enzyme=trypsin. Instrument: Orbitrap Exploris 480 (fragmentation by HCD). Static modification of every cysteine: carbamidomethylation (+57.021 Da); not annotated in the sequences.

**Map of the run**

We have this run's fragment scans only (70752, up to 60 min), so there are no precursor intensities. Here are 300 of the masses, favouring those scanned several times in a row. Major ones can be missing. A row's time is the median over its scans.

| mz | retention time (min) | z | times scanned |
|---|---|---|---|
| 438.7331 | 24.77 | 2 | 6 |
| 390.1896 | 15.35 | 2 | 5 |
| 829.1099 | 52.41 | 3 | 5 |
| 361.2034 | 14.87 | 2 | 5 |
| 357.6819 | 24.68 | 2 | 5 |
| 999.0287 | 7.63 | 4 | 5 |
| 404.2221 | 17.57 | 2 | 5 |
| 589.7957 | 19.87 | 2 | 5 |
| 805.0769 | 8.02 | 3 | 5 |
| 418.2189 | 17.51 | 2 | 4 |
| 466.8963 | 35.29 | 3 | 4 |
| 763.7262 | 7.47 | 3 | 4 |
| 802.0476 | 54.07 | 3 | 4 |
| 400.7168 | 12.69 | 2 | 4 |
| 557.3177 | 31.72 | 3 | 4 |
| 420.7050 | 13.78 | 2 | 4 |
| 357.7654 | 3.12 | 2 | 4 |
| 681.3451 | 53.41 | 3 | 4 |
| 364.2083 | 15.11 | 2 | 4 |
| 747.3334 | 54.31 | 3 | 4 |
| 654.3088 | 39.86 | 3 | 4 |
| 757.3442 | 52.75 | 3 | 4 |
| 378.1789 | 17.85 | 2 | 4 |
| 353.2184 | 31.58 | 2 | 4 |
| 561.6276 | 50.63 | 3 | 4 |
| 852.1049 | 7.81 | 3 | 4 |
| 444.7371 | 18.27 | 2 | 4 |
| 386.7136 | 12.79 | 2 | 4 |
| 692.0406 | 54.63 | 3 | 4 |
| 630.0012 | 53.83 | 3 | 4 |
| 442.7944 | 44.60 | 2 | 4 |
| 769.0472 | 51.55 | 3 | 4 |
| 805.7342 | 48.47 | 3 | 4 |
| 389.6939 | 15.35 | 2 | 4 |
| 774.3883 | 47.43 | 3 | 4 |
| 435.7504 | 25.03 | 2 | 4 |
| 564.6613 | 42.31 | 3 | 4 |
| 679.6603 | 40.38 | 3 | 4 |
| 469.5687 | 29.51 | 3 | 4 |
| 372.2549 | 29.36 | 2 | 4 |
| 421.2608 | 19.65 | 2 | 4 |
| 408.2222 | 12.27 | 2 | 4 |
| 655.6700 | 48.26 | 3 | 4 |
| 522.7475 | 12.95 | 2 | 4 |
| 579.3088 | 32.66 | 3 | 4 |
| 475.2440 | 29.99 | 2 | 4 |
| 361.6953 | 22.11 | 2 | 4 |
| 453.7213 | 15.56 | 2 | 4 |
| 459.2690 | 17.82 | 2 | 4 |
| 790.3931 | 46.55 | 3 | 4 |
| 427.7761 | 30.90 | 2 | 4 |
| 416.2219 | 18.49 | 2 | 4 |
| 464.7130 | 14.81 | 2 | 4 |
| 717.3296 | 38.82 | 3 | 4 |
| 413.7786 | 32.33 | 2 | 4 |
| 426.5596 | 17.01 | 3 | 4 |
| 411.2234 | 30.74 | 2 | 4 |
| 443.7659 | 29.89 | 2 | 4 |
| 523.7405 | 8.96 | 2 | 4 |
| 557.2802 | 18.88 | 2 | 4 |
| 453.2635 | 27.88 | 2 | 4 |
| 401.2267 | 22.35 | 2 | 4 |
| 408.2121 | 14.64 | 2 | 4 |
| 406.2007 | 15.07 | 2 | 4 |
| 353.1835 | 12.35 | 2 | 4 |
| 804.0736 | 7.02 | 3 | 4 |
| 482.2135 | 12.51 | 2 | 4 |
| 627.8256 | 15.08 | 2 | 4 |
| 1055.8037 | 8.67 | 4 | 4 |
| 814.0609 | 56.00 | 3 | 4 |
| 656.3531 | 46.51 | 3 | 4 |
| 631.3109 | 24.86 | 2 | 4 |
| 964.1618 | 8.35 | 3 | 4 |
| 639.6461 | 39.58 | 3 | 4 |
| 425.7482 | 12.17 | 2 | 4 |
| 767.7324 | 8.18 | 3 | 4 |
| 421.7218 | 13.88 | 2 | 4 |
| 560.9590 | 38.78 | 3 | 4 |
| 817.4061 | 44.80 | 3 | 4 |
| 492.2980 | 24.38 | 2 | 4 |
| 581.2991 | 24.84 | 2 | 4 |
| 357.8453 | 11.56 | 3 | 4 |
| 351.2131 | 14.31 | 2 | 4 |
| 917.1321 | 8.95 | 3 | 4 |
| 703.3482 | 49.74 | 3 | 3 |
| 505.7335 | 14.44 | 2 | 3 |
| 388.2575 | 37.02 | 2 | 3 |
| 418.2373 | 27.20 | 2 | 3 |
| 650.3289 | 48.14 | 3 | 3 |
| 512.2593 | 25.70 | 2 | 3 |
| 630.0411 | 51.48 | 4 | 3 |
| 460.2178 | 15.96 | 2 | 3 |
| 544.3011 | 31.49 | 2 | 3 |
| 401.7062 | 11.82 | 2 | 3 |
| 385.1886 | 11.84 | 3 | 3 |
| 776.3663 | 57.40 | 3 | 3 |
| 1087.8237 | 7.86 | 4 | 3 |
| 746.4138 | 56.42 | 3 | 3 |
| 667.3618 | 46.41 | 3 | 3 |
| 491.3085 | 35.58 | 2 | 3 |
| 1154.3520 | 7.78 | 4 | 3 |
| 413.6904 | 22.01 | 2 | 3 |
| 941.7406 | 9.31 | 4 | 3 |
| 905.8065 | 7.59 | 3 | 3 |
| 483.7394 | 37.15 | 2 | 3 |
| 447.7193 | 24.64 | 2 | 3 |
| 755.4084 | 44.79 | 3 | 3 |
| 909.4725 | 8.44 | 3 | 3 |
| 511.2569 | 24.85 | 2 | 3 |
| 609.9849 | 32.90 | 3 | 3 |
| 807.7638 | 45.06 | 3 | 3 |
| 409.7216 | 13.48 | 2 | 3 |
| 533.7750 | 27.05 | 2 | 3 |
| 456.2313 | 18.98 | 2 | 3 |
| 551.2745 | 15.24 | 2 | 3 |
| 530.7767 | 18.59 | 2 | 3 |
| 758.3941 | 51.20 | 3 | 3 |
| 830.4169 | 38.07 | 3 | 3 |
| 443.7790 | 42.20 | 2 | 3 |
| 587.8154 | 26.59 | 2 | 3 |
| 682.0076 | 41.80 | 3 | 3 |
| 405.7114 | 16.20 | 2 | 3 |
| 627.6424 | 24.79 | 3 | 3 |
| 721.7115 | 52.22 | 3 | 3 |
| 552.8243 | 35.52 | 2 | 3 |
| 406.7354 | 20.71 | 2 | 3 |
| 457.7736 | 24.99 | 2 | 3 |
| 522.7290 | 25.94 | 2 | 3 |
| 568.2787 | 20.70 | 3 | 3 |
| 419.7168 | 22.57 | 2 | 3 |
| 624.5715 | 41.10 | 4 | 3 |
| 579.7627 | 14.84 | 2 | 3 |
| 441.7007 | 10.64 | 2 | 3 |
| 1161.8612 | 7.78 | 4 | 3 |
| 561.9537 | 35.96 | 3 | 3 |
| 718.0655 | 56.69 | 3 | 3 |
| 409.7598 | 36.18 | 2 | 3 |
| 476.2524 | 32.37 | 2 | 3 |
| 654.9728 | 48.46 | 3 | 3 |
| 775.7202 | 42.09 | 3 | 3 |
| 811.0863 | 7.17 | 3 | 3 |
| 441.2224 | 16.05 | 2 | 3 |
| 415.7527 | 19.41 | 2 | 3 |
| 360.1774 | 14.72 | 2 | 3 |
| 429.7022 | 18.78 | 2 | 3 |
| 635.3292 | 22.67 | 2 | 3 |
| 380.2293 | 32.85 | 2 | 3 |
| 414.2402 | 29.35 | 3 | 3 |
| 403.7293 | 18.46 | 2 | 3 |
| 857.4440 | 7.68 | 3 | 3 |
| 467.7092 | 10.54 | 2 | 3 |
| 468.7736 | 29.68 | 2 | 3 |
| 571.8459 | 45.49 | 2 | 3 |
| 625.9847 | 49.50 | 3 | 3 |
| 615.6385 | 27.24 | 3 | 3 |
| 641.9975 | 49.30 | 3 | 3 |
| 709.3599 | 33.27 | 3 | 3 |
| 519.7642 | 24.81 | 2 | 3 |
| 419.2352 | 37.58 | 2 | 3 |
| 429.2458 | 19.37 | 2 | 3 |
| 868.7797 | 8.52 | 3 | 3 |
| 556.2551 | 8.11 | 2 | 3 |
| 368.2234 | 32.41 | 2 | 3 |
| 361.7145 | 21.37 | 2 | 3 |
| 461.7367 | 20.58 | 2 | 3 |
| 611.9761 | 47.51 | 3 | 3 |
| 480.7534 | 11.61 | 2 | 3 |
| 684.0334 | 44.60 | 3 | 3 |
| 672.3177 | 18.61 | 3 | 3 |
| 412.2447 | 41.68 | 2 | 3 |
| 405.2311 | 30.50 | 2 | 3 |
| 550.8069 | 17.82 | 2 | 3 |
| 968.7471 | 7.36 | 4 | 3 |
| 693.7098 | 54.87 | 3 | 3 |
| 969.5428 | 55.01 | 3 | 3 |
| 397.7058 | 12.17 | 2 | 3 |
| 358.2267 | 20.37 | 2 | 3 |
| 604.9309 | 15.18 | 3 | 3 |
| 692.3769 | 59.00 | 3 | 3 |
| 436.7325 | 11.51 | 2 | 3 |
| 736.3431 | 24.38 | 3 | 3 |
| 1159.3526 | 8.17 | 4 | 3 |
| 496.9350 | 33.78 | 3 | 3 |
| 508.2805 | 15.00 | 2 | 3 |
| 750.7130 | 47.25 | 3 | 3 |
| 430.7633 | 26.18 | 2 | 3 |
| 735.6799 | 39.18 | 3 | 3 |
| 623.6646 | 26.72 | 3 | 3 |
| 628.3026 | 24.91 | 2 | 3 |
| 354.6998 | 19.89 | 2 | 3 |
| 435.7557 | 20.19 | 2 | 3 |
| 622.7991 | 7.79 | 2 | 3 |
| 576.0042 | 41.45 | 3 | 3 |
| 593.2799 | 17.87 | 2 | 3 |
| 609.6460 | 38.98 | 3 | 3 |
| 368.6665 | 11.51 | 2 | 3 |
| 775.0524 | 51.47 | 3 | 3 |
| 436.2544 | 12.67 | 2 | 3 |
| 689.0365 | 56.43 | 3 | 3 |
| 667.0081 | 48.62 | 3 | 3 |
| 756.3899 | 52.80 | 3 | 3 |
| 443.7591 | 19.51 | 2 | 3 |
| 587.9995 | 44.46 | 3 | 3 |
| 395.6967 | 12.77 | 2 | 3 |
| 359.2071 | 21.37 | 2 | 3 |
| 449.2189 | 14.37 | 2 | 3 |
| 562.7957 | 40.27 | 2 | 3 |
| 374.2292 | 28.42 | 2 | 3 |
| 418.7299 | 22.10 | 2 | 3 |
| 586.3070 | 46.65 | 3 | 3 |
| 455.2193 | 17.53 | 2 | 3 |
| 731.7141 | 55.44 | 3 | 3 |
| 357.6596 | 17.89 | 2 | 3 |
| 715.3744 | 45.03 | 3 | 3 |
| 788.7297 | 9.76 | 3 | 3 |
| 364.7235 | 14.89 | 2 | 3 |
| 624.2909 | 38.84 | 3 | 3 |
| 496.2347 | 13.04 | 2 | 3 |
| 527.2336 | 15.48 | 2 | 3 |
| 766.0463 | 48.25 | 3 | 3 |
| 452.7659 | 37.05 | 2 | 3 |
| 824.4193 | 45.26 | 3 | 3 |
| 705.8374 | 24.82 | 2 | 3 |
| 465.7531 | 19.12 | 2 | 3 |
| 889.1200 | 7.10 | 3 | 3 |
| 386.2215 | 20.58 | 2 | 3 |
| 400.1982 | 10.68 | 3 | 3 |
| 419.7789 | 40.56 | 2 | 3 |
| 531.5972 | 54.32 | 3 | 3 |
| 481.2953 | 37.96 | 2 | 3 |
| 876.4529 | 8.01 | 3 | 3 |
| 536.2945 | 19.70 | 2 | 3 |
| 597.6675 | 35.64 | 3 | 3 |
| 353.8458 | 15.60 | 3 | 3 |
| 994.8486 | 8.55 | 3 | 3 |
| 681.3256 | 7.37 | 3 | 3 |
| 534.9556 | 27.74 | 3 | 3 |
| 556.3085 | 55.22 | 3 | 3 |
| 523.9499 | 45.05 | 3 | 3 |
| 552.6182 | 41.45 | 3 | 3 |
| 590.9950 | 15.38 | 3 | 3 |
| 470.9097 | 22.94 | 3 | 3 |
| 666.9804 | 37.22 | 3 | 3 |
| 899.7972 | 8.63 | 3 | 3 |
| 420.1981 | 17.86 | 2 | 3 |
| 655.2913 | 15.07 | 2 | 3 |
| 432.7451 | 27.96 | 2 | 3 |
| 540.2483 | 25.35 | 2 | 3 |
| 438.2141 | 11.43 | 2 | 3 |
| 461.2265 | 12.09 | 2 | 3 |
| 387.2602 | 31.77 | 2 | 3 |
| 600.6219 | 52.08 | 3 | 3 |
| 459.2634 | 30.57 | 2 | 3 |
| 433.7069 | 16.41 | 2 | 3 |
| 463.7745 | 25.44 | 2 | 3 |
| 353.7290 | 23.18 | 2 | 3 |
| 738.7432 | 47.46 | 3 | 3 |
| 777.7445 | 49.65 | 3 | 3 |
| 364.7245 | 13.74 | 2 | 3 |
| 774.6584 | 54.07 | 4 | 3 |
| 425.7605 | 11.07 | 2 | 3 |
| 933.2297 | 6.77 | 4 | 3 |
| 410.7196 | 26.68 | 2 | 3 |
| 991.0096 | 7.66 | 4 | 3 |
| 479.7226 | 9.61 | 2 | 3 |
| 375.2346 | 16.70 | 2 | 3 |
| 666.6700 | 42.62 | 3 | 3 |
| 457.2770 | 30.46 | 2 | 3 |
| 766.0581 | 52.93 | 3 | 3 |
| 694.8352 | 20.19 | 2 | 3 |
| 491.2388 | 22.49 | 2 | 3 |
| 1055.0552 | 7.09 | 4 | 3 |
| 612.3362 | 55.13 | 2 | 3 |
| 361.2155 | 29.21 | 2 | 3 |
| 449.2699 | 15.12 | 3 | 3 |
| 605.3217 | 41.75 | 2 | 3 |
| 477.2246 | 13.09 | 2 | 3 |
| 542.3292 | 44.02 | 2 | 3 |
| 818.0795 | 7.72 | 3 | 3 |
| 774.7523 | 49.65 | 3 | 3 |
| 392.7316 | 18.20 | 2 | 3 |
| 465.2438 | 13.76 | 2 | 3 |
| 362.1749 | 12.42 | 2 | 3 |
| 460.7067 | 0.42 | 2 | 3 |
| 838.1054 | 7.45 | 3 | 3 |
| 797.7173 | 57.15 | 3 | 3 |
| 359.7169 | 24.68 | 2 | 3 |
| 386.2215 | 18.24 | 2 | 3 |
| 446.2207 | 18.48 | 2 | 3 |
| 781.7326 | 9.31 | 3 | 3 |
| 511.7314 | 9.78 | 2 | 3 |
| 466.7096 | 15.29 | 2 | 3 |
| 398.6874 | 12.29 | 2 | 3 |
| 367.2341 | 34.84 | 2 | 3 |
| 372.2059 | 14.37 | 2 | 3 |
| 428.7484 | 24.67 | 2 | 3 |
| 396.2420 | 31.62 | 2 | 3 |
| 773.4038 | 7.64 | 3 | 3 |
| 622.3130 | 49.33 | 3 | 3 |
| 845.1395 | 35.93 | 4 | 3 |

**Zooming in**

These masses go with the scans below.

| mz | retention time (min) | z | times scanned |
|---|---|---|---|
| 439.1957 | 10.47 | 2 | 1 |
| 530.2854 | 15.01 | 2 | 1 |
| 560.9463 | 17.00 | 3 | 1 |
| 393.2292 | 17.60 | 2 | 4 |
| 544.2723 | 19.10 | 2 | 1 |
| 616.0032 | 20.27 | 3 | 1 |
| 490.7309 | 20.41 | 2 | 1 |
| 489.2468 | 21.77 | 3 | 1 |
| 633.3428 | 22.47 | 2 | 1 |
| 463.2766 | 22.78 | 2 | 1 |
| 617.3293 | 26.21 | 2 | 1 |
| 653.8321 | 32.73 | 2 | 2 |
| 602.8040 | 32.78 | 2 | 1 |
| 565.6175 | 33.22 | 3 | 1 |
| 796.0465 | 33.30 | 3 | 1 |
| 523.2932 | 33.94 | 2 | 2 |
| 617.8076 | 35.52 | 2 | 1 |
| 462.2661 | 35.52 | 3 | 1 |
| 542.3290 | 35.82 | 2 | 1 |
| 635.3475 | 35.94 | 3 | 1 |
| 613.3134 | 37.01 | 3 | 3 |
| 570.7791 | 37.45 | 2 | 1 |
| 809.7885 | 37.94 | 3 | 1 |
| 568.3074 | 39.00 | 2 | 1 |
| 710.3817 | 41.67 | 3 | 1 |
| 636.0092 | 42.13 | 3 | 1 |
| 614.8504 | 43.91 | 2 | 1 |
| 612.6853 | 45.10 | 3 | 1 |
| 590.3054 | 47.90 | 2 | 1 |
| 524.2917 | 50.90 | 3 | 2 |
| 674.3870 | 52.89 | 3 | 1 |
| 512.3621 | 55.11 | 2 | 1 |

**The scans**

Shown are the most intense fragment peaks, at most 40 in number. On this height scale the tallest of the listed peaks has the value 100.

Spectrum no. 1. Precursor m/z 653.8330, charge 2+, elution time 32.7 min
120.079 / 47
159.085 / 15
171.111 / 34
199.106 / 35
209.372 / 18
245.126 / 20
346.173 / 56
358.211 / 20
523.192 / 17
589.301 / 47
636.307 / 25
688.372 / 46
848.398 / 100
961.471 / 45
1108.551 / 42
Rank 1: TPFICVAASGGAR
Match confidence: 0.90
Other possibilities: none
Assigned peaks: 120.079 is immonium F | 171.111 is a2 | 199.106 is b2 | 245.126 is internal PF | 346.173 is b3 | 358.211 is internal PFI | 589.301 is y7 | 688.372 is y8 | 848.398 is y9 | 961.471 is y10 | 1108.551 is y11

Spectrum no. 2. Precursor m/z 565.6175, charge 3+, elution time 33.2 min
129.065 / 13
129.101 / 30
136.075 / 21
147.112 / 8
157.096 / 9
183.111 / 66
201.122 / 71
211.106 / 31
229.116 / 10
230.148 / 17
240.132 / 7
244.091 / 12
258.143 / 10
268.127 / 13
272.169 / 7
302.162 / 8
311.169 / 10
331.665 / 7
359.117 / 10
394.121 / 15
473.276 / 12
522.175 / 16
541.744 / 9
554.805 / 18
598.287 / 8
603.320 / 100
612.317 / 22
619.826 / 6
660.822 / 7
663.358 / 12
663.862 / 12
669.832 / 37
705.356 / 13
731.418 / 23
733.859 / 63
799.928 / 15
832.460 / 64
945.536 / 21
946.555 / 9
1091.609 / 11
Rank 1: EVGADDYITKPFSPR
Match confidence: 0.99
Other possibilities: none
Assigned peaks: 129.065 is internal GA | 129.101 is internal VG-CO | 136.075 is immonium Y | 157.096 is internal VG | 201.122 is a2 | 211.106 is b2-H2O | 229.116 is b2 | 230.148 is internal TK | 244.091 is internal GAD | 258.143 is a3 | 268.127 is b3-H2O | 272.169 is y2 | 302.162 is y5²⁺ | 359.117 is internal GADD | 394.121 is internal DDY | 473.276 is y8²⁺ | 554.805 is y9²⁺ | 603.320 is y5 | 612.317 is y10²⁺ | 660.822 is y11-H2O²⁺ | 669.832 is y11²⁺ | 705.356 is y12²⁺ | 731.418 is y6 | 733.859 is y13²⁺ | 832.460 is y7 | 945.536 is y8

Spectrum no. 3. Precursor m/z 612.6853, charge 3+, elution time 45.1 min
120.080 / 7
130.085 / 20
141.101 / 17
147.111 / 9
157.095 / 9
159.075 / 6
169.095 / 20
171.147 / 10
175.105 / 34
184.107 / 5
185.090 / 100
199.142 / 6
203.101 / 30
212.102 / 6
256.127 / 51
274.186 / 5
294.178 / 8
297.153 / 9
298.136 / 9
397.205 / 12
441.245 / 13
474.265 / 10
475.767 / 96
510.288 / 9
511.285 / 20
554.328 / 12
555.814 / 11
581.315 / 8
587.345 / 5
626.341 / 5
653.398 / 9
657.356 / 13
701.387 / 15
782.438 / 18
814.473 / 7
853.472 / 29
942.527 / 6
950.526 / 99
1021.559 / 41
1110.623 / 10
Rank 1: VVAN[+0.9840]IAGVPAQINIAEVR via the M+1 peak
Match confidence: 0.90
Other possibilities: none
Assigned peaks: 171.147 is a2 | 199.142 is b2 | 274.186 is y2 | 294.178 is y5²⁺ | 474.265 is y4 | 555.814 is y10²⁺ | 587.345 is y5 | 626.341 is b7 | 701.387 is y6 | 814.473 is y7 | 942.527 is y8 | 1021.559 is b11 | 1110.623 is y10

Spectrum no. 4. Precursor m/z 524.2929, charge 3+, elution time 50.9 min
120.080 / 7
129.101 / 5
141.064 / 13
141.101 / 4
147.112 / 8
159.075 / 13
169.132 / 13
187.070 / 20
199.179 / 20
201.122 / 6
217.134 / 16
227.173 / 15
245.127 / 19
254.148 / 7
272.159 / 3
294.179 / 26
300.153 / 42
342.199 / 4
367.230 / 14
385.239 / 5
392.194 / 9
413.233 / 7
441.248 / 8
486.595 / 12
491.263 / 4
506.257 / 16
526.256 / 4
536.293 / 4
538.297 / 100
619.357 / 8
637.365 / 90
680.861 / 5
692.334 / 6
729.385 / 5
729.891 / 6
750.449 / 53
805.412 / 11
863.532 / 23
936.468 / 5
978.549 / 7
Rank 1: LPAAFHGDLIELFK
Match confidence: 0.90
Other possibilities: none
Assigned peaks: 120.080 is immonium F | 129.101 is y1-H2O | 147.112 is y1 | 294.179 is y2 | 486.595 is y13³⁺ | 536.293 is y9²⁺ | 680.861 is y12²⁺ | 729.385 is y13²⁺ | 729.891 is y13²⁺+i

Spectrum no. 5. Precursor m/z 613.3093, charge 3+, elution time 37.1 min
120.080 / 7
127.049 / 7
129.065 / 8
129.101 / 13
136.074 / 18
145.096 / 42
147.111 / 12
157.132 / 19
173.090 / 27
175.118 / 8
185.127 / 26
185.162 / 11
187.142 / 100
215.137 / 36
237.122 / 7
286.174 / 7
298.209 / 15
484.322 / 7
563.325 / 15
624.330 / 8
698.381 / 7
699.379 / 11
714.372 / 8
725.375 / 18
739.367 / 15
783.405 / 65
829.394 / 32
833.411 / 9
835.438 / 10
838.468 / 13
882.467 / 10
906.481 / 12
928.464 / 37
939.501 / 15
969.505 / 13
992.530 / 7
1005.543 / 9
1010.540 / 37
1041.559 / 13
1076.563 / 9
Rank 1: TATSGDTGAAVAHAFYGLK
Match confidence: 0.90
Other possibilities: none
Assigned peaks: 120.080 is immonium F | 129.101 is y1-H2O | 136.074 is immonium Y | 145.096 is a2 | 147.111 is y1 | 173.090 is b2 | 698.381 is y6 | 739.367 is y15²⁺ | 833.411 is y17²⁺ | 835.438 is y7 | 906.481 is y8 | 1005.543 is y9

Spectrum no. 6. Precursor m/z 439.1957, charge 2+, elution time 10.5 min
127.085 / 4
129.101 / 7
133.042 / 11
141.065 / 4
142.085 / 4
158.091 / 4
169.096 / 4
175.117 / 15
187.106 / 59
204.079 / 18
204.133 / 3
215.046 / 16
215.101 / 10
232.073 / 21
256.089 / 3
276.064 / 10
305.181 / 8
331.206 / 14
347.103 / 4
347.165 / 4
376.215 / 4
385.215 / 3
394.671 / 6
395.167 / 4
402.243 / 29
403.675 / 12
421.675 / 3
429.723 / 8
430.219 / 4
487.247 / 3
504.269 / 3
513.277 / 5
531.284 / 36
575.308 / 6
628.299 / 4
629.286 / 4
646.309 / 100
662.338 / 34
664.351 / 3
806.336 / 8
Rank 1: ACDEAGVR
Match confidence: 0.99
Other possibilities: none
Assigned peaks: 133.042 is immonium C(cam) | 158.091 is y1-NH3 | 175.117 is y1 | 204.079 is a2 | 232.073 is b2 | 276.064 is internal CD | 331.206 is y3 | 347.103 is b3 | 385.215 is y4-NH3 | 394.671 is y7-H2O²⁺ | 402.243 is y4 | 403.675 is y7²⁺ | 513.277 is y5-H2O | 531.284 is y5 | 628.299 is y6-H2O | 629.286 is y6-NH3 | 646.309 is y6 | 806.336 is y7

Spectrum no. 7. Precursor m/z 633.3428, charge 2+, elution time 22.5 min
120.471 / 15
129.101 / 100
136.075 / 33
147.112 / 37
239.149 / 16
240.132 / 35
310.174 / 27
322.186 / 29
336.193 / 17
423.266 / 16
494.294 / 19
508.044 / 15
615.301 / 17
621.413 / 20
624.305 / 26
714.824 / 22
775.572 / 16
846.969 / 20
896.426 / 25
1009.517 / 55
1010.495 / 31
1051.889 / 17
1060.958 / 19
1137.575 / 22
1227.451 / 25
Rank 1: KQLTDADALYK
Match confidence: 0.99
Other possibilities: none
Assigned peaks: 129.101 is y1-H2O | 136.075 is immonium Y | 147.112 is y1 | 239.149 is b2-H2O | 240.132 is b2-NH3 | 310.174 is y2 | 423.266 is y3 | 494.294 is y4 | 896.426 is y8 | 1009.517 is y9 | 1137.575 is y10

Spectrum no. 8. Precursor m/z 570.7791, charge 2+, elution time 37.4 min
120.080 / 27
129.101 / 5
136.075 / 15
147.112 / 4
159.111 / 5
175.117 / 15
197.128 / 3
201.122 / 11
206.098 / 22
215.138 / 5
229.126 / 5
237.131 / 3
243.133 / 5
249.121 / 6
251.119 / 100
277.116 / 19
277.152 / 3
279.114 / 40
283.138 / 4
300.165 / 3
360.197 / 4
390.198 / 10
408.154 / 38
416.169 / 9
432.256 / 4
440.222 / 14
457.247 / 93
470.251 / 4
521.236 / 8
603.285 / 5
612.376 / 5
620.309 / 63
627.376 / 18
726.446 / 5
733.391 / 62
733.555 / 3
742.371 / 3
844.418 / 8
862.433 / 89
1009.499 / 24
Rank 1: MFELYPGQR
Match confidence: 0.99
Other possibilities: none
Assigned peaks: 120.080 is immonium F | 136.075 is immonium Y | 175.117 is y1 | 215.138 is internal EL-CO | 229.126 is y4²⁺ | 243.133 is internal EL | 249.121 is internal FE-CO | 251.119 is a2 | 277.116 is internal FE | 277.152 is internal LY | 279.114 is b2 | 283.138 is internal PGQ | 360.197 is y3 | 390.198 is internal FEL | 408.154 is b3 | 440.222 is y4-NH3 | 457.247 is y4 | 521.236 is b4 | 603.285 is y5-NH3 | 620.309 is y5 | 733.391 is y6 | 844.418 is y7-H2O | 862.433 is y7 | 1009.499 is y8

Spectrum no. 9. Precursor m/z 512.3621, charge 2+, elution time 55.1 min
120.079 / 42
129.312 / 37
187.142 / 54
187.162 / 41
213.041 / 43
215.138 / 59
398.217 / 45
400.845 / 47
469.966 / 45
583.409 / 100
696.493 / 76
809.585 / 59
Rank 1: LTILPLLLK
Match confidence: 0.90
Other possibilities: none
Assigned peaks: 187.142 is a2 | 215.138 is b2 | 583.409 is y5 | 696.493 is y6 | 809.585 is y7

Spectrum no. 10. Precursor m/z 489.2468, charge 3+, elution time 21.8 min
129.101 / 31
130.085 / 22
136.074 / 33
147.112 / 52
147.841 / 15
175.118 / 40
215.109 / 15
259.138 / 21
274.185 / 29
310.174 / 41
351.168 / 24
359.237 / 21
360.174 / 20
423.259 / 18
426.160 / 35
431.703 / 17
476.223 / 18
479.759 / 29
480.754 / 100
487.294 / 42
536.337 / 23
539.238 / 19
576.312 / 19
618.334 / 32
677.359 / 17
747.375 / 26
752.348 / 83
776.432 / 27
Rank 1: RGFDKDEMQAIR
Match confidence: 0.99
Other possibilities: none
Assigned peaks: 175.118 is y1 | 351.168 is b6-H2O²⁺ | 359.237 is y3 | 360.174 is b6²⁺ | 431.703 is y7²⁺ | 476.223 is b4 | 487.294 is y4 | 618.334 is y5 | 747.375 is y6

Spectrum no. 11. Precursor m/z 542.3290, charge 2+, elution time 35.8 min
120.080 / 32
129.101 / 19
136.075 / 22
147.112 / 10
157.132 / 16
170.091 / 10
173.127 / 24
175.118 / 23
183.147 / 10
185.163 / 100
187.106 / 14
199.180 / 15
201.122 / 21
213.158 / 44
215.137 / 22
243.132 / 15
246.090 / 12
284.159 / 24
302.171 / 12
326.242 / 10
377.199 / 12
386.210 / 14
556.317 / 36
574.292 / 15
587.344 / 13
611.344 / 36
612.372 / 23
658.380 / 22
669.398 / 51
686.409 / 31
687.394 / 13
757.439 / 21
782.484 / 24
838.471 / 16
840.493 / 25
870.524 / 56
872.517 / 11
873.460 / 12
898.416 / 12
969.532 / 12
Rank 1: TSLILAVPNR
Match confidence: 0.99
Other possibilities: none
Assigned peaks: 175.118 is y1 | 284.159 is b3-H2O | 302.171 is b3 | 386.210 is y3 | 556.317 is y5 | 669.398 is y6 | 782.484 is y7

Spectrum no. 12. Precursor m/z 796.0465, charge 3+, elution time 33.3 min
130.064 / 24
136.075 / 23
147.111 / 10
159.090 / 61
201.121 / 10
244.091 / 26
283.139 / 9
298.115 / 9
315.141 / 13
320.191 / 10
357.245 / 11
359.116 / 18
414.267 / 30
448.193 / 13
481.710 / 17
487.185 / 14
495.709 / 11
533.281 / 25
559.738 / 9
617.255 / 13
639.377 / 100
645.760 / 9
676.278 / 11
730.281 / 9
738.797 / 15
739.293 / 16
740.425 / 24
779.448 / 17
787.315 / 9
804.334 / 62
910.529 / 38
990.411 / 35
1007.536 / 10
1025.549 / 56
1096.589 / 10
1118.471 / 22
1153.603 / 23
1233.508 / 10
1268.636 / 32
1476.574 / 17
Rank 1: YFHNGGQWQDGADIGTPQGPIK
Match confidence: 0.99
Other possibilities: none
Assigned peaks: 136.075 is immonium Y | 147.111 is y1 | 159.090 is immonium W | 244.091 is internal QD | 283.139 is a2 | 315.141 is internal QW | 320.191 is y6²⁺ | 357.245 is y3 | 359.116 is internal DGAD | 414.267 is y4 | 448.193 is b3 | 487.185 is internal WQDG | 495.709 is b8²⁺ | 559.738 is b9²⁺ | 617.255 is b10²⁺ | 639.377 is y6 | 645.760 is b11²⁺ | 676.278 is b6 | 730.281 is b13-NH3²⁺ | 738.797 is b13²⁺ | 739.293 is b13²⁺+i | 740.425 is y7 | 787.315 is b7-NH3 | 804.334 is b7 | 910.529 is y9 | 990.411 is b8 | 1007.536 is y10-H2O | 1025.549 is y10 | 1096.589 is y11 | 1118.471 is b9 | 1153.603 is y12 | 1233.508 is b10 | 1268.636 is y13 | 1476.574 is b13

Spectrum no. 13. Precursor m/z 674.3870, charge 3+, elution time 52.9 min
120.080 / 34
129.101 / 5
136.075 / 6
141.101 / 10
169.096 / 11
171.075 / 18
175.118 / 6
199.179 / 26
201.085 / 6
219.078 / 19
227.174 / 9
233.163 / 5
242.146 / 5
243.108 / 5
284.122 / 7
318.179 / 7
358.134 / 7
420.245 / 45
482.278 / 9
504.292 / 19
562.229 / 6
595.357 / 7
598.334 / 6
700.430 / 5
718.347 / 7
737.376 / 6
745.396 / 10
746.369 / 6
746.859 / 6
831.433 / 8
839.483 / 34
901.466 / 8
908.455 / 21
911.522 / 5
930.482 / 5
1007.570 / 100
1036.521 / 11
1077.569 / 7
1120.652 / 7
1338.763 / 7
Rank 1: LLDNGAVAFIPAPFIHAVR
Match confidence: 0.90
Other possibilities: none
Assigned peaks: 120.080 is immonium F | 141.101 is internal PA-CO | 169.096 is internal PA | 175.118 is y1 | 199.179 is a2 | 227.174 is b2 | 242.146 is internal AVA | 243.108 is internal NGA | 318.179 is internal VAF | 358.134 is internal DNGA | 420.245 is y7²⁺ | 482.278 is y4 | 504.292 is y9²⁺ | 595.357 is y5 | 737.376 is b8-NH3 | 839.483 is y7 | 901.466 is b9 | 1007.570 is y9 | 1120.652 is y10 | 1338.763 is y12
Probable second peptide in the scan: EALQYFYFLR (2+), giving 201.085 is b2 | 598.334 is y4 | 745.396 is y5 | 908.455 is y6 | 1036.521 is y7

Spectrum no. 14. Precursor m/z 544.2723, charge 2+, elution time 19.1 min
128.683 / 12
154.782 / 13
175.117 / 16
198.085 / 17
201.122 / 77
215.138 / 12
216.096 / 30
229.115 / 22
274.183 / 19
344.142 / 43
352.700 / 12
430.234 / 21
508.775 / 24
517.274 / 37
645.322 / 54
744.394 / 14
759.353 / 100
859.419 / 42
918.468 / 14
Rank 1: DIDVQSPSAR
Match confidence: 0.99
Other possibilities: none
Assigned peaks: 175.117 is y1 | 198.085 is internal QS-H2O | 201.122 is a2 | 216.096 is internal QS | 229.115 is b2 | 344.142 is b3 | 430.234 is y4 | 517.274 is y5 | 645.322 is y6 | 744.394 is y7 | 859.419 is y8

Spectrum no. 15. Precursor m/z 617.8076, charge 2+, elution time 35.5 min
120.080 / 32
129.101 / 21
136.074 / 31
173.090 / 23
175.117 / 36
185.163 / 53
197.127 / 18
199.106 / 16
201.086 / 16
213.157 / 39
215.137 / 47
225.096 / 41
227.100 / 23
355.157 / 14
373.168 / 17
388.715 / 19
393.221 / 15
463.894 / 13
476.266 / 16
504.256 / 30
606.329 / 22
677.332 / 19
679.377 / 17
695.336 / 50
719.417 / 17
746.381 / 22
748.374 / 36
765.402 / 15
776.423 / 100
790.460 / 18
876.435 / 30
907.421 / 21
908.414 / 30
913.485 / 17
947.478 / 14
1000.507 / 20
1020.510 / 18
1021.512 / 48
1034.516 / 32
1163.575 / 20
Rank 1: AEDEAINVFAR
Match confidence: 0.99
Other possibilities: none
Assigned peaks: 120.080 is immonium F | 173.090 is a2 | 175.117 is y1 | 201.086 is b2 | 393.221 is y3 | 606.329 is y5 | 719.417 is y6 | 790.460 is y7 | 1034.516 is y9 | 1163.575 is y10
Probable second peptide in the scan: EIAAHLMQANPEYSHPYLVER (4+), giving 679.377 is y5 | 776.423 is y6 | 913.485 is y7 | 1000.507 is y8

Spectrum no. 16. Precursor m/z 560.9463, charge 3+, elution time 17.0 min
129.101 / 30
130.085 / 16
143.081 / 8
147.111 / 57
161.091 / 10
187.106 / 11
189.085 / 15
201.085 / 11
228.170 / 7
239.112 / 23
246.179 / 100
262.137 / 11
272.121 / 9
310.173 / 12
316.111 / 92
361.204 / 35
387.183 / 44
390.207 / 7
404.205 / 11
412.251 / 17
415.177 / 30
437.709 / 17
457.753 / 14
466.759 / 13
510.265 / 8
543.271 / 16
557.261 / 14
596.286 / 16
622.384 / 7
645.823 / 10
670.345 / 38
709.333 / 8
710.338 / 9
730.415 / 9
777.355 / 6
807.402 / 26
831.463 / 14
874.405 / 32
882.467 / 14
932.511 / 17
Rank 1: RVDGELHPSEAVEDK
Match confidence: 0.99
Other possibilities: none
Assigned peaks: 129.101 is y1-H2O | 130.085 is y1-NH3 | 147.111 is y1 | 262.137 is y2 | 272.121 is internal VDG | 387.183 is internal SEAV | 404.205 is b7²⁺ | 415.177 is internal DGEL | 437.709 is y8²⁺ | 543.271 is y5-H2O | 557.261 is b5 | 596.286 is b11²⁺ | 645.823 is b12²⁺ | 670.345 is b6 | 710.338 is b13²⁺ | 777.355 is y7 | 807.402 is b7 | 874.405 is y8

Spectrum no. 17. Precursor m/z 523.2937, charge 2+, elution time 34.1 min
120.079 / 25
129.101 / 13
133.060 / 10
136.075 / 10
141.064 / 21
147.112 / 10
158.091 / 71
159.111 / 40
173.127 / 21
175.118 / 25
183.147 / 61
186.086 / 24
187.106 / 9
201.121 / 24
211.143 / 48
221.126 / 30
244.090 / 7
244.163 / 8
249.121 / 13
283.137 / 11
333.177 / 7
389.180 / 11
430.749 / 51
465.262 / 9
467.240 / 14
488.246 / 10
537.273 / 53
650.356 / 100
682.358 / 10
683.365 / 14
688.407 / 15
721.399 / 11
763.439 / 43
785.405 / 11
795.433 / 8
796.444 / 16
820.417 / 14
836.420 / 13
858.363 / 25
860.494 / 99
Rank 1: NAPLISFQR
Match confidence: 0.99
Other possibilities: none
Assigned peaks: 120.079 is immonium F | 158.091 is a2 | 173.127 is internal IS-CO | 175.118 is y1 | 183.147 is internal PL-CO | 186.086 is b2 | 201.121 is internal IS | 211.143 is internal PL | 283.137 is b3 | 430.749 is y7²⁺ | 537.273 is y4 | 650.356 is y5 | 763.439 is y6 | 860.494 is y7

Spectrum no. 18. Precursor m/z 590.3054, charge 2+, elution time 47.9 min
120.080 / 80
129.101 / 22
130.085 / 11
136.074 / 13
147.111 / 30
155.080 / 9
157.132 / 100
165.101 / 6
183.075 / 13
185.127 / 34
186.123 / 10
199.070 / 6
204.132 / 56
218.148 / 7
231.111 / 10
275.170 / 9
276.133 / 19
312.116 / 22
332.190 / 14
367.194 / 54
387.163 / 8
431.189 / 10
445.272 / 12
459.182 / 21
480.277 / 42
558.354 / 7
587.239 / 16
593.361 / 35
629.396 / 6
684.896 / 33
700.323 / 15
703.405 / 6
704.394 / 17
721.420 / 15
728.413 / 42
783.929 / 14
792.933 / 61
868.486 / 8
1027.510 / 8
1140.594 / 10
Rank 1: [-17.0265]-QAEFQILYGK
Match confidence: 0.99
Other possibilities: none
Assigned peaks: 120.080 is immonium F | 129.101 is y1-H2O | 130.085 is y1-NH3 | 136.074 is immonium Y | 147.111 is y1 | 155.080 is a2 | 183.075 is b2 | 186.123 is y2-H2O | 204.132 is y2 | 276.133 is internal FQ | 312.116 is b3 | 367.194 is y3 | 431.189 is a4 | 459.182 is b4 | 480.277 is y4 | 587.239 is b5 | 593.361 is y5 | 700.323 is b6 | 704.394 is y6-NH3 | 721.420 is y6 | 868.486 is y7
Probable second peptide in the scan: ALESPERPFLAILGGAK (3+), giving 185.127 is b2 | 218.148 is y2 | 275.170 is y3 | 332.190 is y4 | 445.272 is y5 | 558.354 is y6 | 629.396 is y7 | 1027.510 is b9 | 1140.594 is b10

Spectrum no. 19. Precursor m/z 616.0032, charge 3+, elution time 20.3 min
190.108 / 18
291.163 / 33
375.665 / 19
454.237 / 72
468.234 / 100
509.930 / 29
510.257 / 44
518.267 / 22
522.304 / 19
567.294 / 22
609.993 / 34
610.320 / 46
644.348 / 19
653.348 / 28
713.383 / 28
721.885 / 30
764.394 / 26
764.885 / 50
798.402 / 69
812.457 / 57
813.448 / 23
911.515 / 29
Rank 1: RVELENGHVVTAHISGK
Match confidence: 0.99
Other possibilities: none
Assigned peaks: 291.163 is y3 | 468.234 is b8²⁺ | 567.294 is b10²⁺ | 609.993 is precursor-H2O³⁺ | 610.320 is y12²⁺ | 644.348 is b12-H2O²⁺ | 653.348 is b12²⁺ | 713.383 is y7 | 721.885 is b13²⁺ | 798.402 is b7 | 812.457 is y8 | 911.515 is y9

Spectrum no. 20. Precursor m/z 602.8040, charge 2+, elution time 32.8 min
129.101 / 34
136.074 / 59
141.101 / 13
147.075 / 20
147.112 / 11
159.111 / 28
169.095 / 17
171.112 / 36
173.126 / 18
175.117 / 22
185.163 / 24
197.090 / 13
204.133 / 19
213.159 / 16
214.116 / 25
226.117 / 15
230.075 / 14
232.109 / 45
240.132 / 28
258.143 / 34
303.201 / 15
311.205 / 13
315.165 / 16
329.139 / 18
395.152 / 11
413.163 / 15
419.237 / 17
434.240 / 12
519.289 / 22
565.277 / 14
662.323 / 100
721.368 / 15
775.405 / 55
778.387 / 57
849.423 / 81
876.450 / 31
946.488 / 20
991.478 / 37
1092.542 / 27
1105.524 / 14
Rank 1: VNDTLGADIMR
Match confidence: 0.99
Other possibilities: none
Assigned peaks: 175.117 is y1 | 197.090 is b2-NH3 | 214.116 is b2 | 329.139 is b3 | 413.163 is b4-NH3 | 419.237 is y3 | 662.323 is y6 | 775.405 is y7 | 876.450 is y8 | 991.478 is y9 | 1105.524 is y10

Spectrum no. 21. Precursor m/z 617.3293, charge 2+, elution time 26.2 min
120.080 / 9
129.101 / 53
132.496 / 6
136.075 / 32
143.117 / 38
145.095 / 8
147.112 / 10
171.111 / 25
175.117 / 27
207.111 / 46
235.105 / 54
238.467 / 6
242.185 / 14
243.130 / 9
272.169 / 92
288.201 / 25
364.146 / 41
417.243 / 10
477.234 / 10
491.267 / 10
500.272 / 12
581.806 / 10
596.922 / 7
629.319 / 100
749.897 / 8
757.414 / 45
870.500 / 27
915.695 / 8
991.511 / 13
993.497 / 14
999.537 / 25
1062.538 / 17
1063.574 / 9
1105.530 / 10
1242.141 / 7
Rank 1: AYELKPDELR
Match confidence: 0.99
Other possibilities: none
Assigned peaks: 136.075 is immonium Y | 175.117 is y1 | 207.111 is a2 | 235.105 is b2 | 242.185 is internal LK | 243.130 is internal EL | 288.201 is y2 | 364.146 is b3 | 417.243 is y3 | 477.234 is b4 | 491.267 is y8-H2O²⁺ | 500.272 is y8²⁺ | 581.806 is y9²⁺ | 629.319 is y5 | 757.414 is y6 | 870.500 is y7 | 999.537 is y8

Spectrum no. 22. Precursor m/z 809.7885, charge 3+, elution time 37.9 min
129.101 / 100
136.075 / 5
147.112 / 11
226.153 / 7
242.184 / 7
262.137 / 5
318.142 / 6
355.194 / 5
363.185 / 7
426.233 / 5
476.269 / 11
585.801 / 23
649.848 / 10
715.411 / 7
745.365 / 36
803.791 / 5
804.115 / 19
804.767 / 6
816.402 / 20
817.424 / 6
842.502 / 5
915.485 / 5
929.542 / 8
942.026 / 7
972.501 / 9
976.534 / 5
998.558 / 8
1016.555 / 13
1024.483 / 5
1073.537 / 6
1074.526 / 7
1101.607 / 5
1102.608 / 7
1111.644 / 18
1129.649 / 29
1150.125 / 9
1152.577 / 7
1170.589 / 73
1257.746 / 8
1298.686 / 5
Rank 1: KPGYVAVTLSLKPTGVAPGDITDK
Match confidence: 0.99
Other possibilities: none
Assigned peaks: 129.101 is y1-H2O | 136.075 is immonium Y | 147.112 is y1 | 226.153 is b2 | 242.184 is internal LK | 262.137 is y2 | 318.142 is internal PGY | 355.194 is internal PTGV | 363.185 is y3 | 426.233 is internal PTGVA | 476.269 is y4 | 585.801 is y12²⁺ | 649.848 is y13²⁺ | 715.411 is b7 | 745.365 is y7 | 803.791 is precursor-H2O³⁺ | 804.115 is precursor-NH3³⁺ | 816.402 is y8 | 915.485 is y9 | 929.542 is b9 | 942.026 is y19²⁺ | 972.501 is y10 | 976.534 is b20²⁺ | 998.558 is b10-H2O | 1016.555 is b10 | 1073.537 is y11 | 1101.607 is y22²⁺ | 1111.644 is b11-H2O | 1129.649 is b11 | 1150.125 is y23²⁺ | 1152.577 is y12-H2O | 1170.589 is y12 | 1257.746 is b12 | 1298.686 is y13

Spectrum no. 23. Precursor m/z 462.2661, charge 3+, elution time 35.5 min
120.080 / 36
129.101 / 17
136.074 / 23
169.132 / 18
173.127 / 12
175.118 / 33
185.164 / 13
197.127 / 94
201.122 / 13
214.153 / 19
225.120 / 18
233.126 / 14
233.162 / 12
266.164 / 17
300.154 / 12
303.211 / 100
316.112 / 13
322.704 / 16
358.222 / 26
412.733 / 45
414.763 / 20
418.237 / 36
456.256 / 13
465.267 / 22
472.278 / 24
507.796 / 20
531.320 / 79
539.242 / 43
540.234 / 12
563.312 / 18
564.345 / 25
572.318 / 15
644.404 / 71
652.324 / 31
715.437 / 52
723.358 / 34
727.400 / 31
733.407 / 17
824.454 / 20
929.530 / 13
Rank 1: QLEADLAIIDKR
Match confidence: 0.99
Other possibilities: none
Assigned peaks: 175.118 is y1 | 214.153 is a2 | 225.120 is b2-NH3 | 266.164 is y4²⁺ | 300.154 is internal ADL | 303.211 is y2 | 316.112 is internal EAD | 322.704 is y5²⁺ | 358.222 is y6²⁺ | 414.763 is y7²⁺ | 418.237 is y3 | 456.256 is precursor-H2O³⁺ | 472.278 is y8²⁺ | 507.796 is y9²⁺ | 531.320 is y4 | 539.242 is b5-H2O | 563.312 is y10-H2O²⁺ | 572.318 is y10²⁺ | 644.404 is y5 | 652.324 is b6-H2O | 715.437 is y6 | 723.358 is b7-H2O

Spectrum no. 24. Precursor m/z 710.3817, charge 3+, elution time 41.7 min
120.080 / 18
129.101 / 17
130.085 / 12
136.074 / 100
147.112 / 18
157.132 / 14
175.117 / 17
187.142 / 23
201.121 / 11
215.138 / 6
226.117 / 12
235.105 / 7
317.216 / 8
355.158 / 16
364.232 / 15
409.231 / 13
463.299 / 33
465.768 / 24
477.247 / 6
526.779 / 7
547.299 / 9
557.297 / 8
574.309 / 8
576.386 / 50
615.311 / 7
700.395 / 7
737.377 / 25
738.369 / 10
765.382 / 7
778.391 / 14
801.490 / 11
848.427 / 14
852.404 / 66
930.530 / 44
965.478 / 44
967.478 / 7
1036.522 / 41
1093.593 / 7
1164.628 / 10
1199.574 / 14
Rank 1: ILHVIPQEYAIDYQEGIK
Match confidence: 0.99
Other possibilities: none
Assigned peaks: 129.101 is y1-H2O | 130.085 is y1-NH3 | 136.074 is immonium Y | 147.112 is y1 | 226.117 is internal PQ | 235.105 is internal YA | 317.216 is y3 | 355.158 is internal PQE | 364.232 is b3 | 463.299 is b4 | 465.768 is b8²⁺ | 547.299 is b9²⁺ | 574.309 is y5 | 576.386 is b5 | 737.377 is y6 | 801.490 is b7 | 852.404 is y7 | 930.530 is b8 | 965.478 is y8 | 1036.522 is y9 | 1093.593 is b9 | 1164.628 is b10 | 1199.574 is y10

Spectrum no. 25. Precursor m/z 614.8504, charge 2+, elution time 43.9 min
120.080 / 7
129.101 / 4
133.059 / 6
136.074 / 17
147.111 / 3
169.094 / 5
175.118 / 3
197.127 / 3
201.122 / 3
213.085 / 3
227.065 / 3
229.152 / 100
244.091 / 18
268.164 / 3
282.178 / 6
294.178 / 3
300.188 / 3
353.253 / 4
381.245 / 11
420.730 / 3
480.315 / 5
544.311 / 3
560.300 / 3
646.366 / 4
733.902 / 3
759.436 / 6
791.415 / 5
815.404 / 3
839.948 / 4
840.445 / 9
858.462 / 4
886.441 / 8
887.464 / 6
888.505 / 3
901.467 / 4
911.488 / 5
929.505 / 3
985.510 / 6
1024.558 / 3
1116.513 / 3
Rank 1: VPAIVYGGTAAPL
Match confidence: 0.99
Other possibilities: none
Assigned peaks: 136.074 is immonium Y | 169.094 is internal PA | 197.127 is b2 | 229.152 is y2 | 268.164 is b3 | 282.178 is y3-H2O | 300.188 is y3 | 353.253 is a4 | 381.245 is b4 | 480.315 is b5 | 544.311 is internal PAIVY | 840.445 is b9-H2O | 858.462 is b9 | 911.488 is b10-H2O | 929.505 is b10

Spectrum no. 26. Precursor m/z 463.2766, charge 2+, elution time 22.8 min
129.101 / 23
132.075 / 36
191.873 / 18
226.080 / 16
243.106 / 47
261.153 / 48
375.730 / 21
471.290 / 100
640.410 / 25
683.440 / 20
Rank 1: NQLVPINK
Match confidence: 0.90
Other possibilities: none
Assigned peaks: 129.101 is y1-H2O | 226.080 is b2-NH3 | 243.106 is b2 | 261.153 is y2 | 471.290 is y4 | 683.440 is y6

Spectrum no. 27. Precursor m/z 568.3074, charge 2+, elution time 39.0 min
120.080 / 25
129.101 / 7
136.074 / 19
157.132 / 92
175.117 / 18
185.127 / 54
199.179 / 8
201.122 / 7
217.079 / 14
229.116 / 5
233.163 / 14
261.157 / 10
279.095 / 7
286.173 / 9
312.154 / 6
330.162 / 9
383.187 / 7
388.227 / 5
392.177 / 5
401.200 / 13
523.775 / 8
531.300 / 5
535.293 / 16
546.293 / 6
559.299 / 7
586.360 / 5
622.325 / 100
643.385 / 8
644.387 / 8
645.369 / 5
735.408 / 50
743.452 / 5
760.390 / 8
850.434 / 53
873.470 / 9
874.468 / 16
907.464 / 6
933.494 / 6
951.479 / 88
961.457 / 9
Rank 1: ALTDISFNVR
Match confidence: 0.99
Other possibilities: none
Assigned peaks: 120.080 is immonium F | 157.132 is a2 | 175.117 is y1 | 185.127 is b2 | 201.122 is internal IS | 217.079 is internal TD | 229.116 is internal DI | 286.173 is b3 | 312.154 is internal LTD-H2O | 330.162 is internal LTD | 383.187 is b4-H2O | 388.227 is y3 | 401.200 is b4 | 523.775 is y9-H2O²⁺ | 535.293 is y4 | 559.299 is precursor-H2O²⁺ | 622.325 is y5 | 735.408 is y6 | 850.434 is y7 | 951.479 is y8

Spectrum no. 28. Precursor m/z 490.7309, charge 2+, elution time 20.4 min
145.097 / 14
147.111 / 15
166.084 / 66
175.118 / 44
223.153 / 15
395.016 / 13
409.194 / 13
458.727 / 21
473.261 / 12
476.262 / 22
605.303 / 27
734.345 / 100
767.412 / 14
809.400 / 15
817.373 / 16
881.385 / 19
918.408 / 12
Rank 1: VM[+15.9949]EEMGLR
Match confidence: 0.99
Other possibilities: none
Assigned peaks: 175.118 is y1 | 458.727 is precursor-CH4SO²⁺ | 476.262 is y4 | 605.303 is y5 | 734.345 is y6 | 881.385 is y7

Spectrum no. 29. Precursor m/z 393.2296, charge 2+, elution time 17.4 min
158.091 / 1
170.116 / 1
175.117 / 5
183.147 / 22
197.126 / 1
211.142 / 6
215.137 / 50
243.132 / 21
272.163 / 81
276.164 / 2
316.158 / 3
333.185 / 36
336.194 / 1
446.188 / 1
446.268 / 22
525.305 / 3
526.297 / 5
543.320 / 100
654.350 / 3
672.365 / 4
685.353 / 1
Rank 1: LEPIGTR
Match confidence: 0.99
Other possibilities: none
Assigned peaks: 158.091 is y1-NH3 | 175.117 is y1 | 183.147 is internal PI-CO | 211.142 is internal PI | 215.137 is a2 | 243.132 is b2 | 272.163 is y5²⁺ | 276.164 is y2 | 316.158 is y3-NH3 | 333.185 is y3 | 446.268 is y4 | 525.305 is y5-H2O | 526.297 is y5-NH3 | 543.320 is y5 | 654.350 is y6-H2O | 672.365 is y6

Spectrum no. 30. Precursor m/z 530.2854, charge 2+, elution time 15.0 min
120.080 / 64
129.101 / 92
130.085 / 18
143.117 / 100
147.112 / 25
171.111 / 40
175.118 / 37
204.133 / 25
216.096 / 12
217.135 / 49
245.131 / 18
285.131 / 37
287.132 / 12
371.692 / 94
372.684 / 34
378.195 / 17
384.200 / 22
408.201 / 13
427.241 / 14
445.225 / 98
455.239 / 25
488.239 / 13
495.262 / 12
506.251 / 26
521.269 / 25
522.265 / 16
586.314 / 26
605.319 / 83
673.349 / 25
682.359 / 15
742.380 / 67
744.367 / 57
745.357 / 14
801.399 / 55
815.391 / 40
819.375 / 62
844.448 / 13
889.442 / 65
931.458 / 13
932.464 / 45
Rank 1: AVFHVQSSGK
Match confidence: 0.99
Other possibilities: none
Assigned peaks: 120.080 is immonium F | 129.101 is y1-H2O | 130.085 is y1-NH3 | 143.117 is a2 | 147.112 is y1 | 171.111 is b2 | 204.133 is y2 | 216.096 is internal QS | 285.131 is internal FH | 371.692 is y7²⁺ | 378.195 is y4 | 384.200 is internal VFH | 427.241 is a4 | 445.225 is y8²⁺ | 455.239 is b4 | 488.239 is y5-H2O | 506.251 is y5 | 521.269 is precursor-H2O²⁺ | 605.319 is y6 | 682.359 is b6 | 742.380 is y7 | 889.442 is y8

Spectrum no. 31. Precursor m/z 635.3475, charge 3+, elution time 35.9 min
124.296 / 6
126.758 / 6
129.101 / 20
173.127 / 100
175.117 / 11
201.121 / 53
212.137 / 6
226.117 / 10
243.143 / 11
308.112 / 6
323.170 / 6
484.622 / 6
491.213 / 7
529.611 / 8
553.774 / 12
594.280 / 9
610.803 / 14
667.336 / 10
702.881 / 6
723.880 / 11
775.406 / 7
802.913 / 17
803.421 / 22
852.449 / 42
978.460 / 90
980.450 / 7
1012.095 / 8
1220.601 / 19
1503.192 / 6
Rank 1: TVVGTLLNKPGGYISNDR
Match confidence: 0.99
Other possibilities: none
Assigned peaks: 173.127 is a2 | 175.117 is y1 | 201.121 is b2 | 243.143 is internal NK | 491.213 is y4 | 553.774 is y10²⁺ | 610.803 is y11²⁺ | 667.336 is y12²⁺ | 723.880 is y13²⁺ | 802.913 is y15²⁺ | 803.421 is y15²⁺+i | 852.449 is y16²⁺ | 978.460 is y9 | 1220.601 is y11

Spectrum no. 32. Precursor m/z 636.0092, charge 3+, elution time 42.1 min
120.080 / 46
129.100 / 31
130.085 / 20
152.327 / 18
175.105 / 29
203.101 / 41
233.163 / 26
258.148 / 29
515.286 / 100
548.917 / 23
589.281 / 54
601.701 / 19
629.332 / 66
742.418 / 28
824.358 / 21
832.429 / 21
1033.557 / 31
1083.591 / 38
Rank 1: TTYTDKLPLMINPVSGR
Match confidence: 0.90
Other possibilities: none
Assigned peaks: 175.105 is a2 | 203.101 is b2 | 258.148 is y5²⁺ | 515.286 is y5 | 629.332 is y6 | 742.418 is y7 | 1033.557 is b9 | 1083.591 is y10

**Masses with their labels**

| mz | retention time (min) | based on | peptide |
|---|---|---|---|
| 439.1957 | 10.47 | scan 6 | ACDEAGVR |
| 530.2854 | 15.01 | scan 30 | AVFHVQSSGK |
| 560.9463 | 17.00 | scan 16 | RVDGELHPSEAVEDK |
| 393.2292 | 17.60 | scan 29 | LEPIGTR |
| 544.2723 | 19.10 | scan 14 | DIDVQSPSAR |
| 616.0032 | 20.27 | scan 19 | RVELENGHVVTAHISGK |
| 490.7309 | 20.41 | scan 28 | VM[+15.9949]EEMGLR |
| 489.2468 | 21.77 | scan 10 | RGFDKDEMQAIR |
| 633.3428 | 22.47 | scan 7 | KQLTDADALYK |
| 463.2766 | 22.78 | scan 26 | NQLVPINK |
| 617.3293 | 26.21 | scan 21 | AYELKPDELR |
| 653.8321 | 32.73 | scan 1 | TPFICVAASGGAR |
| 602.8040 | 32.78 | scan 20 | VNDTLGADIMR |
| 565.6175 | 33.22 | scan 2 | EVGADDYITKPFSPR |
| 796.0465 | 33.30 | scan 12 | YFHNGGQWQDGADIGTPQGPIK |
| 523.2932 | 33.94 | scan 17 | NAPLISFQR |
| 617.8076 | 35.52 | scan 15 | AEDEAINVFAR |
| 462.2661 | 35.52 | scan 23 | QLEADLAIIDKR |
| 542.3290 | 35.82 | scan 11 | TSLILAVPNR |
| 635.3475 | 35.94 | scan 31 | TVVGTLLNKPGGYISNDR |
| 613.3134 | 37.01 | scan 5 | TATSGDTGAAVAHAFYGLK |
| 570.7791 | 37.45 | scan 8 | MFELYPGQR |
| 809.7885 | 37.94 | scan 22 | KPGYVAVTLSLKPTGVAPGDITDK |
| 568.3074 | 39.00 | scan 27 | ALTDISFNVR |
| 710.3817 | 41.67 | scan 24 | ILHVIPQEYAIDYQEGIK |
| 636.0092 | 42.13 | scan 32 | TTYTDKLPLMINPVSGR |
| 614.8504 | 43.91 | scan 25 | VPAIVYGGTAAPL |
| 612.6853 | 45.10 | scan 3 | VVAN[+0.9840]IAGVPAQINIAEVR via the M+1 peak |
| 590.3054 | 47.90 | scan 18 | [-17.0265]-QAEFQILYGK |
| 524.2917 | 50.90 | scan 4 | LPAAFHGDLIELFK |
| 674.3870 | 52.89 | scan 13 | LLDNGAVAFIPAPFIHAVR |
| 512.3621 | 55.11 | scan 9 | LTILPLLLK |